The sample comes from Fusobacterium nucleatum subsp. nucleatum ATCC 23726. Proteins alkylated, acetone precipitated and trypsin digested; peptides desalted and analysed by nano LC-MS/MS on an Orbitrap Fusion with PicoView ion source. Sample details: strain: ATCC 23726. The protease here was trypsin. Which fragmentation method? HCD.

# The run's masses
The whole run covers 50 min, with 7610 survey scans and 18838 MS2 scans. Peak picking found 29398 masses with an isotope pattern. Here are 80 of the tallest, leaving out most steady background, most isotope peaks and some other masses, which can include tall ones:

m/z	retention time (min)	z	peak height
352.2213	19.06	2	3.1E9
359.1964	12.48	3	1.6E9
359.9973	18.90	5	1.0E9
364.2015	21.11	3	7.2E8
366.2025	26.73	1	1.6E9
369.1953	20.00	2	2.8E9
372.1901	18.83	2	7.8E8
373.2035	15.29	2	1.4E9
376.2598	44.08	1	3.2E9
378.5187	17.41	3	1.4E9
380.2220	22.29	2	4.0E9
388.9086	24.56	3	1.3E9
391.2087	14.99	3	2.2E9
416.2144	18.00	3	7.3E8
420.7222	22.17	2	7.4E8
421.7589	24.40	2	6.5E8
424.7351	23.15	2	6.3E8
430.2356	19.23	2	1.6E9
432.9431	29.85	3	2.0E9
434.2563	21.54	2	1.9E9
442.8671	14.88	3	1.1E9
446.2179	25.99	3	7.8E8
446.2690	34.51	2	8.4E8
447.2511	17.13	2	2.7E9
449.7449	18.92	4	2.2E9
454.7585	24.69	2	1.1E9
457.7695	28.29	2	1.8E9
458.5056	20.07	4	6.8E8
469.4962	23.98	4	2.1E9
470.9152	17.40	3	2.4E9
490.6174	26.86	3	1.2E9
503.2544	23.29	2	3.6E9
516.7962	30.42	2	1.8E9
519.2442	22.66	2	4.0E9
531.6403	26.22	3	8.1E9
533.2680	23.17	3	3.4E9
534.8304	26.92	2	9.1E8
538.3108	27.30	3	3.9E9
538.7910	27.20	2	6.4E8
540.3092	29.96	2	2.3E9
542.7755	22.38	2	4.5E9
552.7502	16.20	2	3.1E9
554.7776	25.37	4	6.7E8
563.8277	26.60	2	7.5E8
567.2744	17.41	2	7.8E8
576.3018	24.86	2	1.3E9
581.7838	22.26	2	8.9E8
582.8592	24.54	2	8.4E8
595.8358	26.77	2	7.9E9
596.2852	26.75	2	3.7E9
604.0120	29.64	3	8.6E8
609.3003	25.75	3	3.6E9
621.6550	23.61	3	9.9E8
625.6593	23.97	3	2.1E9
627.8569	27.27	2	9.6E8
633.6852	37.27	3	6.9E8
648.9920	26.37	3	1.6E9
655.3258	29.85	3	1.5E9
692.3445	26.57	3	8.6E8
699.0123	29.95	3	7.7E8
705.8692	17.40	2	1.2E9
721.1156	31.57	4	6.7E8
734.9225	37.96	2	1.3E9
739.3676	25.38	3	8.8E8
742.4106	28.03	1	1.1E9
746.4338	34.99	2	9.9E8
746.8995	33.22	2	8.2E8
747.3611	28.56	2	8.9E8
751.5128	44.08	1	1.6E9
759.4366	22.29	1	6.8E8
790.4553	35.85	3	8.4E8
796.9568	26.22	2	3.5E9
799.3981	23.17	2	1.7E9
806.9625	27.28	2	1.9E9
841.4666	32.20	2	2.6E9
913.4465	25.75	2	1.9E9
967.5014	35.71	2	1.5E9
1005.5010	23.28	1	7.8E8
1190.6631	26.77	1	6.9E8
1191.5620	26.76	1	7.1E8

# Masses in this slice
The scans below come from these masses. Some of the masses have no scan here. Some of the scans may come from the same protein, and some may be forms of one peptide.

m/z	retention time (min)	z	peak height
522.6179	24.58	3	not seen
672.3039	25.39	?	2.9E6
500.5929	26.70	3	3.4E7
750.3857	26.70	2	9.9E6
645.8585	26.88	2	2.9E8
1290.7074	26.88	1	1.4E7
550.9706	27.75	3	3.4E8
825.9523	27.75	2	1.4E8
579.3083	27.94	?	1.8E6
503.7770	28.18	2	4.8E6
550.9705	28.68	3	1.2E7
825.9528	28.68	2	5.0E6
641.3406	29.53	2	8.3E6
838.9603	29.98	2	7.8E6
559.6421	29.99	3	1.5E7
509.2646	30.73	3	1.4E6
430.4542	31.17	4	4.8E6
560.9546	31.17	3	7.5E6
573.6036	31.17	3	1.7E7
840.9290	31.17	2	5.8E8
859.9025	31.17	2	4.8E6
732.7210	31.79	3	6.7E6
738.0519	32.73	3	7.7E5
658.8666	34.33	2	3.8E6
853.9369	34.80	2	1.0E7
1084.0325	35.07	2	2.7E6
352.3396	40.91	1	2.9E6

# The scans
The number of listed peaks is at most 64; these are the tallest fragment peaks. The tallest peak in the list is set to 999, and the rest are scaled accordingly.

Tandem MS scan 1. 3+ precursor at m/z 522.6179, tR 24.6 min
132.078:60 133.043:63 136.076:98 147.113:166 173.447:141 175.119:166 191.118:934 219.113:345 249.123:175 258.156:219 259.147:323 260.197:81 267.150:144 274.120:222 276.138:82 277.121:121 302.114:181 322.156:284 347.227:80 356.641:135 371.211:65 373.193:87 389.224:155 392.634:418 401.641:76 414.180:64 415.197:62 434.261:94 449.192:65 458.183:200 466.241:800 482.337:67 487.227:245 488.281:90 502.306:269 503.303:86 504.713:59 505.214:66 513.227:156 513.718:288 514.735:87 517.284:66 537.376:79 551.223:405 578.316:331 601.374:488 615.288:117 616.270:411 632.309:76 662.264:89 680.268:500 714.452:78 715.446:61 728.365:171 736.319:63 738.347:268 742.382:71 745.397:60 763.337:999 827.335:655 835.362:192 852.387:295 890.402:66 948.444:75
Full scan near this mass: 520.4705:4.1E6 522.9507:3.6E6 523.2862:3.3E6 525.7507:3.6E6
Matched peaks: 133.043 = immonium C(cam), 147.113 = y1, 260.197 = y2, 276.138 = b2, 347.227 = y3, 371.211 = b3-H2O, 389.224 = b3, 434.261 = y4, 502.306 = b4, 537.376 = b5-CH4SO, 578.316 = y6, 601.374 = b5, 714.452 = b6, 738.347 = y7, 835.362 = y8-NH3, 852.387 = y8, 948.444 = y9-NH3
Top hit: M[+15.9949]KILVINC[+57.0215]GSSSLK, 0.99

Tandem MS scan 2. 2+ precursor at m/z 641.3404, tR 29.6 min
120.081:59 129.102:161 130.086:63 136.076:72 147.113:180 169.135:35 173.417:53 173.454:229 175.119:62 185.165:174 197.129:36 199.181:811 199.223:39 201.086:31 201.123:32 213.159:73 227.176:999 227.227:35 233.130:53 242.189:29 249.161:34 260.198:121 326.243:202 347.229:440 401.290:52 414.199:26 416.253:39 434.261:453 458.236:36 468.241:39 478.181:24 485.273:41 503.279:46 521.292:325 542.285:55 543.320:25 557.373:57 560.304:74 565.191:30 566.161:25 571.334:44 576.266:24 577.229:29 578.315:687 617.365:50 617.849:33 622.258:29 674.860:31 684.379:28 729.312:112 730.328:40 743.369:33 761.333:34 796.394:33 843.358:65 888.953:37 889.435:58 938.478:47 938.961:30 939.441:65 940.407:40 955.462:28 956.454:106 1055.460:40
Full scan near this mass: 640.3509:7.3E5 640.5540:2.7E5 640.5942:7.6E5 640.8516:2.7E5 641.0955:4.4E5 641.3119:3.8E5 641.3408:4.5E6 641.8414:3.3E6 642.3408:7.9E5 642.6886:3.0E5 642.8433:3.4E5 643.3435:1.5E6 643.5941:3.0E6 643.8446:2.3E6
Relative to scan 1, this peptide measures about 284.17 Da lighter. Recurring here: scan 1's y1, y2, y3, y4 and y6.
Matched peaks: 129.102 = y1-H2O, 130.086 = y1-NH3, 147.113 = y1, 185.165 = int(LV-CO), 199.181 = a2, 201.123 = int(SL), 213.159 = int(LV), 227.176 = b2, 260.198 = y2, 326.243 = b3, 347.229 = y3, 416.253 = y4-H2O, 434.261 = y4, 503.279 = y5-H2O, 521.292 = y5, 560.304 = y6-H2O, 578.315 = y6, 729.312 = y7, 743.369 = b7-H2O, 843.358 = y8
Top hit: ILVINC[+47.9847]GSSSLK, 0.90

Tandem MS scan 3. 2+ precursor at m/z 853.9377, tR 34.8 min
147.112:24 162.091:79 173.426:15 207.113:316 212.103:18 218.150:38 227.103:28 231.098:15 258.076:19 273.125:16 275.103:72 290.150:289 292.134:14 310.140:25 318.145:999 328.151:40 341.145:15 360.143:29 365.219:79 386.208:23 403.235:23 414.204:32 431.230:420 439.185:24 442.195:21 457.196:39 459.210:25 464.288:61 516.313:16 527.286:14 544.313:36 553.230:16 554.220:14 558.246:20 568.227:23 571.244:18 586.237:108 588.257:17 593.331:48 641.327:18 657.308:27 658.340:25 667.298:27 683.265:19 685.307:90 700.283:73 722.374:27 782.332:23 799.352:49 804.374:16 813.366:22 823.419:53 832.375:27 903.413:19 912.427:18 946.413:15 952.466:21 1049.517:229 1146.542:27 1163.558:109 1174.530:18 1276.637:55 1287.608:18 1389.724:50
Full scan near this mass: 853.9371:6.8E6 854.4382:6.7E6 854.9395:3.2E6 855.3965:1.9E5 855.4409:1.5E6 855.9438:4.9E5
Matched peaks: 147.112 = y1, 162.091 = a1, 212.103 = int(NP), 218.150 = y2, 227.103 = int(PE), 231.098 = int(ET), 290.150 = a2, 310.140 = int(PET-H2O), 318.145 = b2, 328.151 = int(PET), 341.145 = int(NPE), 360.143 = int(ETE), 365.219 = y3, 403.235 = a3, 414.204 = b3-NH3, 431.230 = b3, 442.195 = int(NPET), 457.196 = int(PETE), 459.210 = int(TEEV), 464.288 = y4, 527.286 = b4-NH3, 544.313 = b4, 586.237 = int(PETEE), 593.331 = y5, 641.327 = b5-NH3, 685.307 = int(PETEEV), 722.374 = y6, 823.419 = y7, 952.466 = y8, 1049.517 = y9, 1146.542 = y10-NH3, 1163.558 = y10, 1276.637 = y11, 1389.724 = y12
Top hit: [+26.0157]-YQLINPETEEVFAK, 0.85; alternatively another sequence or form, 0.15

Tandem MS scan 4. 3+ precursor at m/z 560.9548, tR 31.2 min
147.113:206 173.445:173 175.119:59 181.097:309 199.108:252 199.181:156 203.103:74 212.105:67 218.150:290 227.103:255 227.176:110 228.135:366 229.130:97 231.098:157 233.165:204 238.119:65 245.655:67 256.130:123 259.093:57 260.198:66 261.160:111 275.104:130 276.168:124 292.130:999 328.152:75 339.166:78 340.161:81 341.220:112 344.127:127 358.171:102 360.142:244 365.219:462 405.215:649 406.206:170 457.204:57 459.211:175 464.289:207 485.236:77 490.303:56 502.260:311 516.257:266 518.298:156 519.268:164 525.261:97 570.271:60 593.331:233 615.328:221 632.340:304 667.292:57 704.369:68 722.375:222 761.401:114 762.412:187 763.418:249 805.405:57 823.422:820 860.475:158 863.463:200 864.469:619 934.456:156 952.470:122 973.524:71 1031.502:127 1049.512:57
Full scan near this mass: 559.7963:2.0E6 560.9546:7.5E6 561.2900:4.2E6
Relative to scan 3, the neutral mass is about 26.02 Da lighter. Shared peaks include scan 3's y2, y3, y4, y5, y6, y7, y8 and y9. Shifted by that mass: scan 3's b2 to 292.130, b3 to 405.215, b4 to 518.298.
Matched peaks: 147.113 = y1, 199.108 = int(PE-CO), 199.181 = int(LI-CO), 203.103 = int(ET-CO), 212.105 = int(NP), 218.150 = y2, 227.103 = int(PE), 227.176 = int(LI), 228.135 = int(IN), 231.098 = int(ET), 259.093 = int(EE), 275.104 = b2-NH3, 292.130 = b2, 328.152 = int(PET), 341.220 = int(LIN), 360.142 = int(ETE), 365.219 = y3, 405.215 = b3, 459.211 = int(TEEV), 464.289 = y4, 490.303 = a4, 516.257 = y9-H2O++, 518.298 = b4, 525.261 = y9++, 593.331 = y5, 632.340 = b5, 704.369 = y6-H2O, 722.375 = y6, 805.405 = y7-H2O, 823.422 = y7, 934.456 = y8-H2O, 952.470 = y8, 1031.502 = y9-H2O, 1049.512 = y9
Top hit: YQLINPETEEVFAK, 0.99

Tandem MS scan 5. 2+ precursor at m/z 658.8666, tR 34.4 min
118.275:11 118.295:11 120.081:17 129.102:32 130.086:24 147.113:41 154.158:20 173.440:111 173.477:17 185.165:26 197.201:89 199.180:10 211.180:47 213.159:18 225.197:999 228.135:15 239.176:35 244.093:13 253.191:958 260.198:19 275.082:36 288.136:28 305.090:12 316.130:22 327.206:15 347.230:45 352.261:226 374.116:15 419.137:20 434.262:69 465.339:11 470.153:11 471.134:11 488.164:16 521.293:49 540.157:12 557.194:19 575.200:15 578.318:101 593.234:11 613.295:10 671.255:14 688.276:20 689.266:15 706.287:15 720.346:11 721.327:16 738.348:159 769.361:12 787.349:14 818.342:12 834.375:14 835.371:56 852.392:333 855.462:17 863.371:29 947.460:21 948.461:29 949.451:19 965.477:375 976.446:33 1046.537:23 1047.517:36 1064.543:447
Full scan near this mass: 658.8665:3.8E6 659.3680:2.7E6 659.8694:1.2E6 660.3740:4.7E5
Relative to scan 2, the neutral mass is about 35.05 Da heavier. Recurring here: that scan's y1, y2, y3, y4, y5 and y6.
Matched peaks: 129.102 = y1-H2O, 130.086 = y1-NH3, 147.113 = y1, 185.165 = int(LV-CO), 213.159 = int(LV), 225.197 = a2, 228.135 = int(IN), 253.191 = b2, 260.198 = y2, 275.082 = int(NC[+57.0215]), 305.090 = int(C[+57.0215]GS), 327.206 = int(VIN), 347.230 = y3, 352.261 = b3, 419.137 = int(NC[+57.0215]GS), 434.262 = y4, 465.339 = b4, 521.293 = y5, 578.318 = y6, 720.346 = y7-H2O, 721.327 = y7-NH3, 738.348 = y7, 834.375 = y8-H2O, 835.371 = y8-NH3, 852.392 = y8, 947.460 = y9-H2O, 948.461 = y9-NH3, 965.477 = y9, 1046.537 = y10-H2O, 1047.517 = y10-NH3, 1064.543 = y10
Top hit: [+26.0157]-ILVINC[+57.0215]GSSSLK, 0.75; alternatively another sequence or form, 0.25

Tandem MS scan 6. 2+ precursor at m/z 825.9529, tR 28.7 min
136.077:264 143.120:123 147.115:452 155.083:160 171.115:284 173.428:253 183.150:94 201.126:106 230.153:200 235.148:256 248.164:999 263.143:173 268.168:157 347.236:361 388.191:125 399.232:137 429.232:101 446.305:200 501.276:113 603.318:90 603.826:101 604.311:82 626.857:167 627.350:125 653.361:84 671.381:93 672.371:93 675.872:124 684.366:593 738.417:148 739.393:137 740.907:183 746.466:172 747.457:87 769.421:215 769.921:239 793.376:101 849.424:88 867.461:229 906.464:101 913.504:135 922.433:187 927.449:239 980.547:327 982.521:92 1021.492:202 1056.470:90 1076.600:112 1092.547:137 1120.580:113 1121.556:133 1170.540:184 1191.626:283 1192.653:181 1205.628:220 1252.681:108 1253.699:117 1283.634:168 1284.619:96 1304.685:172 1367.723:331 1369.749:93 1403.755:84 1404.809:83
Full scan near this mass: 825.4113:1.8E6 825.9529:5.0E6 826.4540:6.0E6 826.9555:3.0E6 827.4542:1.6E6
Matched peaks: 136.077 = immonium Y, 143.120 = a2, 147.115 = y1, 171.115 = b2, 201.126 = int(VT), 230.153 = y2-H2O, 248.164 = y2, 347.236 = y3, 388.191 = int(DGSK), 399.232 = b4, 446.305 = y4, 603.318 = b11++, 626.857 = y11++, 653.361 = b7-H2O, 671.381 = b7, 684.366 = y12++, 738.417 = y6, 740.907 = y13++, 769.421 = y14++, 769.921 = y14++ isotope, 867.461 = y7, 913.504 = b9, 980.547 = y8, 1205.628 = b11, 1252.681 = y11, 1304.685 = b12, 1367.723 = y12, 1403.755 = b13
Top hit: IGIDGSKLEYEVVTK, 0.99

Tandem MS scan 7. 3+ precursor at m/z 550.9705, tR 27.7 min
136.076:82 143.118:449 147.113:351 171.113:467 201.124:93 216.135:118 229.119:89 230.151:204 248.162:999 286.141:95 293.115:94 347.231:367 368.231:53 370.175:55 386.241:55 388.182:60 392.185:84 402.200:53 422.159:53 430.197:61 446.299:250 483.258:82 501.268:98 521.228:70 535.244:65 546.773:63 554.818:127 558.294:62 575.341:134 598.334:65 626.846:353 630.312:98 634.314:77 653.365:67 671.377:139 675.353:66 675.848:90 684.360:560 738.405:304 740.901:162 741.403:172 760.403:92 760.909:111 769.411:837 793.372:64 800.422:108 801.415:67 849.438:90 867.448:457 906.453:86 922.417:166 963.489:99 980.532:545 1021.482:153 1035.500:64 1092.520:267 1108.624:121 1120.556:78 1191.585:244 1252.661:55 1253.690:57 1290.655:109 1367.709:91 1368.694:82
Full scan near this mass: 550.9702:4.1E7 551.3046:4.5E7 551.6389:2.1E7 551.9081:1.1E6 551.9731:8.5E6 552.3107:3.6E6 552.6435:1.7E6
Same neutral mass as scan 6, at another charge. Shared peaks include scan 6's y6, y7, y8, y11++, y12, y12++, y13++ and y14++.
Matched peaks: 136.076 = immonium Y, 143.118 = a2, 147.113 = y1, 171.113 = b2, 201.124 = int(VT), 216.135 = int(SK), 229.119 = int(ID), 230.151 = y2-H2O, 248.162 = y2, 286.141 = int(GID), 293.115 = int(EY), 347.231 = y3, 386.241 = int(GSKL), 388.182 = int(DGSK), 392.185 = int(YEV), 422.159 = int(EYE), 446.299 = y4, 521.228 = int(EYEV), 535.244 = int(LEYE), 554.818 = y9++, 575.341 = y5, 598.334 = y10++, 626.846 = y11++, 653.365 = b7-H2O, 671.377 = b7, 675.353 = y12-H2O++, 675.848 = y12-NH3++, 684.360 = y12++, 738.405 = y6, 740.901 = y13++, 741.403 = y13++ isotope, 760.403 = y14-H2O++, 760.909 = y14-H2O++ isotope, 769.411 = y14++, 849.438 = y7-H2O, 867.448 = y7, 980.532 = y8, 1108.624 = y9, 1367.709 = y12
Top hit: IGIDGSKLEYEVVTK, 0.99

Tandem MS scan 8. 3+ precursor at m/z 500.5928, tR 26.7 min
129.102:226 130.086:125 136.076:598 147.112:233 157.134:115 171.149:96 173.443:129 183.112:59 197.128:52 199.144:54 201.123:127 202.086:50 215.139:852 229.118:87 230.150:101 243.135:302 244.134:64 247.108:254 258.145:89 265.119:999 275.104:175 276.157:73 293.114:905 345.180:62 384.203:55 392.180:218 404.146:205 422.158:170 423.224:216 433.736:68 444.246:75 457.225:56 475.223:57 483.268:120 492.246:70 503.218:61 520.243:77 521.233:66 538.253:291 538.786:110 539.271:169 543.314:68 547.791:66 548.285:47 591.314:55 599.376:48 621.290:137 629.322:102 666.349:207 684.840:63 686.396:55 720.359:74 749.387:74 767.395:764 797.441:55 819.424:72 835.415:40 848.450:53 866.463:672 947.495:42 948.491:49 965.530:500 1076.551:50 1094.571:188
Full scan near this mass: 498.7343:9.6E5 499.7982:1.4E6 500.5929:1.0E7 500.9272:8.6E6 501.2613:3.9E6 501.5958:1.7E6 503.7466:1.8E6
Matched peaks: 129.102 = y1-H2O, 130.086 = y1-NH3, 136.076 = immonium Y, 147.112 = y1, 171.149 = int(VV-CO), 183.112 = int(VT-H2O), 199.144 = int(VV), 201.123 = int(VT), 215.139 = a2, 229.118 = int(EV), 230.150 = int(TK), 243.135 = b2, 258.145 = y2-H2O, 265.119 = int(EY-CO), 275.104 = int(EY-H2O), 276.157 = y2, 293.114 = int(EY), 345.180 = int(TKD), 384.203 = y6++, 392.180 = int(YEV), 404.146 = int(EYE-H2O), 422.158 = int(EYE), 423.224 = y3, 433.736 = y7++, 444.246 = int(VTKD), 483.268 = y8++, 492.246 = int(TKDF), 520.243 = y4-H2O, 521.233 = y4-NH3, 538.253 = y4, 538.786 = y9-H2O++, 539.271 = b9++, 547.791 = y9++, 629.322 = y10++, 666.349 = y5, 684.840 = y11-H2O++, 749.387 = y6-H2O, 767.395 = y6, 848.450 = y7-H2O, 866.463 = y7, 965.530 = y8, 1076.551 = y9-H2O, 1094.571 = y9
Top hit: LEYEVVTKDFEK, 0.99

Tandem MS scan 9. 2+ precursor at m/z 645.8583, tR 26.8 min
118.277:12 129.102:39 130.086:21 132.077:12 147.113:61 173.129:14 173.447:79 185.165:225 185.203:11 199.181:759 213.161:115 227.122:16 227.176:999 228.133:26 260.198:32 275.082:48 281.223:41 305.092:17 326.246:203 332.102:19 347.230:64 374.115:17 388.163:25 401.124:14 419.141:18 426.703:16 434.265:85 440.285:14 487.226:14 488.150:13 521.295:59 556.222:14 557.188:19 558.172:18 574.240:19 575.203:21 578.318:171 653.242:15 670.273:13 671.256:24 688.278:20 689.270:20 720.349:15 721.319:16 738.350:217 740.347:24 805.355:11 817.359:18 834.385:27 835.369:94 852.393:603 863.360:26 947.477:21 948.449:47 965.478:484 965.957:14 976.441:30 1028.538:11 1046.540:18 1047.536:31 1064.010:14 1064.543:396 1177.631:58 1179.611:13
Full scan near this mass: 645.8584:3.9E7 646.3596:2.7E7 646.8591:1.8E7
Relative to scan 2, the neutral mass is about 9.04 Da heavier. The peaks in common include that scan's b2, b3, y1, y2, y3, y4, y5 and y6. Shifted by that mass: that scan's y7 to 738.350, y8 to 852.393.
Matched peaks: 129.102 = y1-H2O, 130.086 = y1-NH3, 147.113 = y1, 185.165 = int(LV-CO), 199.181 = a2, 213.161 = int(LV), 227.176 = b2, 228.133 = int(IN), 260.198 = y2, 275.082 = int(NC[+57.0215]), 305.092 = int(C[+57.0215]GS), 326.246 = b3, 332.102 = int(NC[+57.0215]G), 347.230 = y3, 426.703 = y8++, 434.265 = y4, 521.295 = y5, 578.318 = y6, 721.319 = y7-NH3, 738.350 = y7, 834.385 = y8-H2O, 835.369 = y8-NH3, 852.393 = y8, 947.477 = y9-H2O, 948.449 = y9-NH3, 965.478 = y9, 1046.540 = y10-H2O, 1064.543 = y10, 1177.631 = y11
Top hit: ILVINC[+57.0215]GSSSLK, 0.99

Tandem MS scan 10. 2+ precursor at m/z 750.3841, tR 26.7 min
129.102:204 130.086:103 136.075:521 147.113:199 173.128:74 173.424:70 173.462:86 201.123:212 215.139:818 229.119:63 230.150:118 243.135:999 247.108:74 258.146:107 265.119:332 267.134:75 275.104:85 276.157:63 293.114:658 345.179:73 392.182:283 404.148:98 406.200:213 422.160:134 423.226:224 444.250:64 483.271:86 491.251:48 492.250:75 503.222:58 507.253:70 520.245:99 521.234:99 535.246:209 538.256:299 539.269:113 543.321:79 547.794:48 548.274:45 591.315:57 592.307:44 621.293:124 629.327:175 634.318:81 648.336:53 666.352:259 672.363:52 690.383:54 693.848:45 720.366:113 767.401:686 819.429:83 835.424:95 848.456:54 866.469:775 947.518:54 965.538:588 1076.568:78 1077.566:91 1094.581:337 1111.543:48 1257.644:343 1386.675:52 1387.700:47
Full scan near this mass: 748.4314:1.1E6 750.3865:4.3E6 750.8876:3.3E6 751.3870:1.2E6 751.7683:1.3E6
The same neutral mass as scan 8, at another charge and at about the same time. Recurring here: that scan's y5, y6, y7, y8, y8++, y9, y9++ and y10++.
Matched peaks: 129.102 = y1-H2O, 130.086 = y1-NH3, 136.075 = immonium Y, 147.113 = y1, 173.128 = int(VT-CO), 201.123 = int(VT), 215.139 = a2, 229.119 = int(EV), 230.150 = int(TK), 243.135 = b2, 258.146 = y2-H2O, 265.119 = int(EY-CO), 275.104 = int(EY-H2O), 276.157 = y2, 293.114 = int(EY), 345.179 = int(TKD), 392.182 = int(YEV), 404.148 = int(EYE-H2O), 406.200 = b3, 422.160 = int(EYE), 423.226 = y3, 444.250 = int(VTKD), 483.271 = y8++, 491.251 = int(YEVV), 492.250 = int(TKDF), 520.245 = y4-H2O, 521.234 = y4-NH3, 535.246 = b4, 538.256 = y4, 547.794 = y9++, 629.327 = y10++, 634.318 = b5, 648.336 = y5-H2O, 666.352 = y5, 693.848 = y11++, 767.401 = y6, 848.456 = y7-H2O, 866.469 = y7, 947.518 = y8-H2O, 965.538 = y8, 1076.568 = y9-H2O, 1077.566 = b9, 1094.581 = y9, 1257.644 = y10, 1386.675 = y11
Top hit: LEYEVVTKDFEK, 0.99

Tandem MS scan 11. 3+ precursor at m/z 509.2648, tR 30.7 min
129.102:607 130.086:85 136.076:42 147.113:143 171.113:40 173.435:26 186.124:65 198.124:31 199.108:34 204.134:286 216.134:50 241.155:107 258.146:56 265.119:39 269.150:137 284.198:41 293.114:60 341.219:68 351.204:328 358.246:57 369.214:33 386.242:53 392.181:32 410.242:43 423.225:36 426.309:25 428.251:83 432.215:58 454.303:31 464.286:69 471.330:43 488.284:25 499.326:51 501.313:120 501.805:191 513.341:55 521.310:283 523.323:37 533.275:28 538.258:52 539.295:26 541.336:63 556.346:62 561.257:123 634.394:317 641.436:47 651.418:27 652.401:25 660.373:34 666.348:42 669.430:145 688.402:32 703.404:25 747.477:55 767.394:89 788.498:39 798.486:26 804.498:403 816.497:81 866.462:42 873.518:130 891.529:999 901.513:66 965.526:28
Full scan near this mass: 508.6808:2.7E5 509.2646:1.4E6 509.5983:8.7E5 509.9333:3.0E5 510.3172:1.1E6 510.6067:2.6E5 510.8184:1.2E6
Against scan 8, the neutral mass is about 26.02 Da heavier. Shared peaks include scan 8's y1, y3, y4, y5, y6, y7 and y8. Moved by the same mass: that scan's b2 to 269.150.
Matched peaks: 129.102 = y1-H2O, 130.086 = y1-NH3, 136.076 = immonium Y, 147.113 = y1, 241.155 = a2, 258.146 = y2-H2O, 269.150 = b2, 423.225 = y3, 432.215 = b3, 538.258 = y4, 561.257 = b4, 666.348 = y5, 767.394 = y6, 866.462 = y7, 965.526 = y8
Top hit: [+26.0157]-LEYEVVTKDFEK, 0.90

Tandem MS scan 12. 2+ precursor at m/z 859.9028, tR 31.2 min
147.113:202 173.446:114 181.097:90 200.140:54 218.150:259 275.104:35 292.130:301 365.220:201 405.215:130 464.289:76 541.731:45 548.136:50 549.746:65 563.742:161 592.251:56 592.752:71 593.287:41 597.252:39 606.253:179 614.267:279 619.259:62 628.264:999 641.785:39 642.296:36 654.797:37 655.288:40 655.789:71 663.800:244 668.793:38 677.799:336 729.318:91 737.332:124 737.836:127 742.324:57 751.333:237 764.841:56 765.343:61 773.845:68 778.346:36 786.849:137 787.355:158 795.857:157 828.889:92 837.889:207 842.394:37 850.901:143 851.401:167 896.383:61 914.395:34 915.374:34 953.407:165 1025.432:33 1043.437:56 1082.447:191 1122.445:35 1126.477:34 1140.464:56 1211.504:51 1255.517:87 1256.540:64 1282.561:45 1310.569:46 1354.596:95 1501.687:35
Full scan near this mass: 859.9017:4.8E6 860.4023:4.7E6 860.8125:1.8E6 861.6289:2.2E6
Against scan 4, the neutral mass is about 37.95 Da heavier. The peaks in common include that scan's b2, b3, y1, y2, y3 and y4.
Matched peaks: 147.113 = y1, 200.140 = y2-H2O, 218.150 = y2, 275.104 = b2-NH3, 292.130 = b2, 365.220 = y3, 405.215 = b3, 464.289 = y4, 592.251 = y10-H2O++, 592.752 = y10-NH3++, 850.901 = parent-H2O++, 851.401 = parent-NH3++, 896.383 = b7, 1126.477 = b9, 1255.517 = b10, 1354.596 = b11
Top hit: YQLINPETEEVFAK with a calcium ion in place of two protons (+37.947 Da) (unlocalised), 0.90

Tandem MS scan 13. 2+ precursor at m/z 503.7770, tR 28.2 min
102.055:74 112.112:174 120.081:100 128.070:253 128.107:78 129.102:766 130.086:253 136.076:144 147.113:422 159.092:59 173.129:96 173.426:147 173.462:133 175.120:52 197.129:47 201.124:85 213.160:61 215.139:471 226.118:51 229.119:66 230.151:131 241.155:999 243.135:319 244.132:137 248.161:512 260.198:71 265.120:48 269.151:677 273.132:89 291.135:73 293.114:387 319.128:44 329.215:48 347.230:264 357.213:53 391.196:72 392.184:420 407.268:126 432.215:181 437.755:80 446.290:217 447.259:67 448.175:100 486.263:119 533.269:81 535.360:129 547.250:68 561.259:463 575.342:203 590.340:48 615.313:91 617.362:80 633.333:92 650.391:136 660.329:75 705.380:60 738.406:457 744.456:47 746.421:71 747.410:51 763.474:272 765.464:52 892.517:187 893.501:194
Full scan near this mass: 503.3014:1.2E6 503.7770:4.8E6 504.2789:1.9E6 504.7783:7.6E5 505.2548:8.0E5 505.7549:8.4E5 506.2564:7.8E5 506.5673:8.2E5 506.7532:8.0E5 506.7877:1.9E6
Compared with scan 11, the neutral mass is about 519.23 Da lighter. Shared peaks include scan 11's b2, b3, b4 and y1. Shifted by that mass: scan 11's y6 to 248.161 (y2 here), y7 to 347.230 (y3 here).
Matched peaks: 102.055 = immonium E, 112.112 = a1, 129.102 = y1-H2O, 130.086 = y1-NH3, 136.076 = immonium Y, 147.113 = y1, 173.129 = int(VT-CO), 201.124 = int(VT), 215.139 = y4-NH3++, 229.119 = int(EV), 230.151 = y2-H2O, 241.155 = a2, 248.161 = y2, 265.120 = int(EY-CO), 269.151 = b2, 293.114 = int(EY), 347.230 = y3, 392.184 = int(YEV), 432.215 = b3, 561.259 = b4, 575.342 = y5, 660.329 = b5, 738.406 = y6
Top hit: [+26.0157]-LEYEVVTK, 0.90

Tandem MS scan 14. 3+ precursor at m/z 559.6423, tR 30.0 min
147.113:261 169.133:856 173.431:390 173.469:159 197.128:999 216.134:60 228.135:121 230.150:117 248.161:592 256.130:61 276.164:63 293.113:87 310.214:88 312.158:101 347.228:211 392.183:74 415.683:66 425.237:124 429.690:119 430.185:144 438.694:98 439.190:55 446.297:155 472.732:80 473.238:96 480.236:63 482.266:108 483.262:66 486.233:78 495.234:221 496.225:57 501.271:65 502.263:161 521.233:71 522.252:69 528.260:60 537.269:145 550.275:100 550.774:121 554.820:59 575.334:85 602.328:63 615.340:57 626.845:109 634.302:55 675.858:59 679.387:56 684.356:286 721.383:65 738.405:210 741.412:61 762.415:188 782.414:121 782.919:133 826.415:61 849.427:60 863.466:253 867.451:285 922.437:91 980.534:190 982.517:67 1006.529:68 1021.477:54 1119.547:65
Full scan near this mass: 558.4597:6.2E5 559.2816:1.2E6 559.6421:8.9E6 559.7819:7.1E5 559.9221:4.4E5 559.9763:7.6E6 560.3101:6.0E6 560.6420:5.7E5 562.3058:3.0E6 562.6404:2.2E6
Against scan 6, this peptide measures about 26.01 Da heavier. The peaks in common include scan 6's y2, y3, y4, y6, y7, y8, y11++ and y12++. Shifted by that mass: that scan's b2 to 197.128, b4 to 425.237.
Matched peaks: 147.113 = y1, 169.133 = a2, 197.128 = b2, 216.134 = int(SK), 230.150 = y2-H2O, 248.161 = y2, 293.113 = int(EY), 310.214 = b3, 347.228 = y3, 392.183 = int(YEV), 425.237 = b4, 446.297 = y4, 482.266 = b5, 554.820 = y9++, 575.334 = y5, 626.845 = y11++, 679.387 = b7-H2O, 684.356 = y12++, 721.383 = y6-NH3, 738.405 = y6, 849.427 = y7-H2O, 867.451 = y7, 980.534 = y8
Top hit: [+26.0157]-IGIDGSKLEYEVVTK, 0.85; alternatively another sequence or form, 0.15

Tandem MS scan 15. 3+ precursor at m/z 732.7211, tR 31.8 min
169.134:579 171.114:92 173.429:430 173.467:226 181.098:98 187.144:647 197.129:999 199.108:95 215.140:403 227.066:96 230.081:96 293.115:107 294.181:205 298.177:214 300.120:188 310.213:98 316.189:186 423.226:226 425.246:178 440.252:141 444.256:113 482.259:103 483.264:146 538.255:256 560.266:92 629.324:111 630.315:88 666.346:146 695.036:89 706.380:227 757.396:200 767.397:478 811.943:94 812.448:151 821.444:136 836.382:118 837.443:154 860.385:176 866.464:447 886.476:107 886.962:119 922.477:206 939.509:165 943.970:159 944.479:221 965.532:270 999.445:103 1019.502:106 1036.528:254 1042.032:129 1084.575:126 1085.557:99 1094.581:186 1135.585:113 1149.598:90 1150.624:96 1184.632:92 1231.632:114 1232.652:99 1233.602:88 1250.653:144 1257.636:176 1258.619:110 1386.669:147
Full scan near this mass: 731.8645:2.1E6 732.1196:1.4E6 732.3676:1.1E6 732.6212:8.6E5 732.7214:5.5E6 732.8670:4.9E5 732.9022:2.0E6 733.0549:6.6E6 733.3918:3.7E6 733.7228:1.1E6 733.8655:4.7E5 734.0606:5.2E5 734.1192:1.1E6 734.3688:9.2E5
Against scan 14, this peptide measures about 519.24 Da heavier. Recurring here: that scan's b2, b3, b4 and b5. Shifted by that mass: that scan's y1 to 666.346 (y5 here), y2 to 767.397 (y6 here), y3 to 866.464 (y7 here), y4 to 965.532 (y8 here), y5 to 1094.581 (y9 here).
Matched peaks: 169.134 = a2, 171.114 = int(GI), 197.129 = b2, 293.115 = int(EY), 310.213 = b3, 423.226 = y3, 425.246 = b4, 482.259 = b5, 483.264 = y8++, 538.255 = y4, 629.324 = y10++, 666.346 = y5, 706.380 = b13-H2O++, 757.396 = b14-NH3++, 767.397 = y6, 821.444 = b15-NH3++, 866.464 = y7, 886.476 = y15++, 922.477 = b9-NH3, 939.509 = b9, 943.970 = y16++, 944.479 = y16++ isotope, 965.532 = y8, 1084.575 = b10-H2O, 1085.557 = b10-NH3, 1094.581 = y9, 1231.632 = b11, 1257.636 = y10, 1386.669 = y11
Top hit: [+26.0157]-IGIDGSKLEYEVVTKDFEK, 0.75; alternatively another sequence or form, 0.25

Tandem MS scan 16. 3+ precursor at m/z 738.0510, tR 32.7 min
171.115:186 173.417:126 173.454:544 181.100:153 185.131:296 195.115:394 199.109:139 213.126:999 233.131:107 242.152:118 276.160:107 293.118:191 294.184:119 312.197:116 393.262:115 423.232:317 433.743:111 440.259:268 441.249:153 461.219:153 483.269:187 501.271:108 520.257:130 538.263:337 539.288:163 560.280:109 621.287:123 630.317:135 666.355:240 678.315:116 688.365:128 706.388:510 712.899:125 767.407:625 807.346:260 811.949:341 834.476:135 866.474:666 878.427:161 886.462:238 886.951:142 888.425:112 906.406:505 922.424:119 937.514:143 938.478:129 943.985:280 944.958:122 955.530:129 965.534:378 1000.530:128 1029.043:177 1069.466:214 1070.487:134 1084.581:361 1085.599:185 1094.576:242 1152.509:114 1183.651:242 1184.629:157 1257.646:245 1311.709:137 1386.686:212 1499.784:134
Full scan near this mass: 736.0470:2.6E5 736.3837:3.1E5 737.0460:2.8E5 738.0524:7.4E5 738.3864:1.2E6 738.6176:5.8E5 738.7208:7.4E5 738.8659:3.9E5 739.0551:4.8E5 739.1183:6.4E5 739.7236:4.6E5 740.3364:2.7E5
Compared with scan 8, this peptide measures about 712.37 Da heavier. The peaks in common include that scan's y4, y5, y6, y7, y7++, y8, y8++ and y9. Moved by the same mass: scan 8's b2 to 955.530 (b9 here).
Matched peaks: 171.115 = int(GI), 185.131 = a2, 195.115 = b2-H2O, 213.126 = b2, 276.160 = y2, 293.118 = int(EY), 423.232 = y3, 433.743 = y7++, 441.249 = b4, 483.269 = y8++, 520.257 = y4-H2O, 538.263 = y4, 539.288 = y9-NH3++, 666.355 = y5, 767.407 = y6, 866.474 = y7, 886.462 = y15++, 886.951 = b16-NH3++, 937.514 = b9-H2O, 938.478 = b9-NH3, 943.985 = y16++, 955.530 = b9, 965.534 = y8, 1000.530 = y17++, 1029.043 = y18++, 1094.576 = y9, 1257.646 = y10, 1386.686 = y11, 1499.784 = y12
Top hit: [+42.0106]-IGIDGSKLEYEVVTKDFEK, 0.85; alternatively another sequence or form, 0.15

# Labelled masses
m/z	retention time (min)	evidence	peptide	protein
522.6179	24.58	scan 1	M[+15.9949]KILVINC[+57.0215]GSSSLK	ackA
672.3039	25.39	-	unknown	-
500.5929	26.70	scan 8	LEYEVVTKDFEK	a variant or close relative of ackA
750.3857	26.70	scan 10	LEYEVVTKDFEK	a variant or close relative of ackA
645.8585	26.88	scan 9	ILVINC[+57.0215]GSSSLK	ackA
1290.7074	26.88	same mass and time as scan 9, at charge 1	ILVINC[+57.0215]GSSSLK	ackA
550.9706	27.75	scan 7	IGIDGSKLEYEVVTK	a variant or close relative of ackA
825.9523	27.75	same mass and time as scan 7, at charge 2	IGIDGSKLEYEVVTK	a variant or close relative of ackA
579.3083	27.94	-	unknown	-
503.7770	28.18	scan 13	[+26.0157]-LEYEVVTK	a variant or close relative of ackA
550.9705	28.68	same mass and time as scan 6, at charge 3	IGIDGSKLEYEVVTK	a variant or close relative of ackA
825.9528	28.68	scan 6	IGIDGSKLEYEVVTK	a variant or close relative of ackA
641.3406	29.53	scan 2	ILVINC[+47.9847]GSSSLK	ackA
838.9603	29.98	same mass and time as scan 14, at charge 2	[+26.0157]-IGIDGSKLEYEVVTK	a variant or close relative of ackA
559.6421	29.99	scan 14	[+26.0157]-IGIDGSKLEYEVVTK	a variant or close relative of ackA
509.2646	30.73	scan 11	[+26.0157]-LEYEVVTKDFEK	a variant or close relative of ackA
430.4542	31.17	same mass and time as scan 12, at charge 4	YQLINPETEEVFAK and a calcium ion in place of two protons (+37.947 Da), position not fixed by the fragments	ackA
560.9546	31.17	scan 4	YQLINPETEEVFAK	ackA
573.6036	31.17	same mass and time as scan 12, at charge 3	YQLINPETEEVFAK + a calcium ion in place of two protons (+37.947 Da) (site open)	ackA
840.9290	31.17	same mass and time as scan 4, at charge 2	YQLINPETEEVFAK	ackA
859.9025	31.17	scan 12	YQLINPETEEVFAK with a calcium ion in place of two protons (+37.947 Da); the site is not settled	ackA
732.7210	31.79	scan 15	[+26.0157]-IGIDGSKLEYEVVTKDFEK (uncertain)	a variant or close relative of ackA, if the peptide is right
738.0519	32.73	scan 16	[+42.0106]-IGIDGSKLEYEVVTKDFEK	a variant or close relative of ackA
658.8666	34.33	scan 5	[+26.0157]-ILVINC[+57.0215]GSSSLK (uncertain)	ackA, if the peptide is right
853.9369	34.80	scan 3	[+26.0157]-YQLINPETEEVFAK	ackA
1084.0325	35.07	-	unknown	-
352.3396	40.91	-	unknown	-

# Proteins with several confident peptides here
- Scans 1, 2, 3, 4, 6, 7, 8, 9, 10, 11, 12, 13, 14 and 16: 7 peptides of Acetate kinase (ackA, Q8RED7) or of its close relatives. Scans 5 and 15 may belong here too.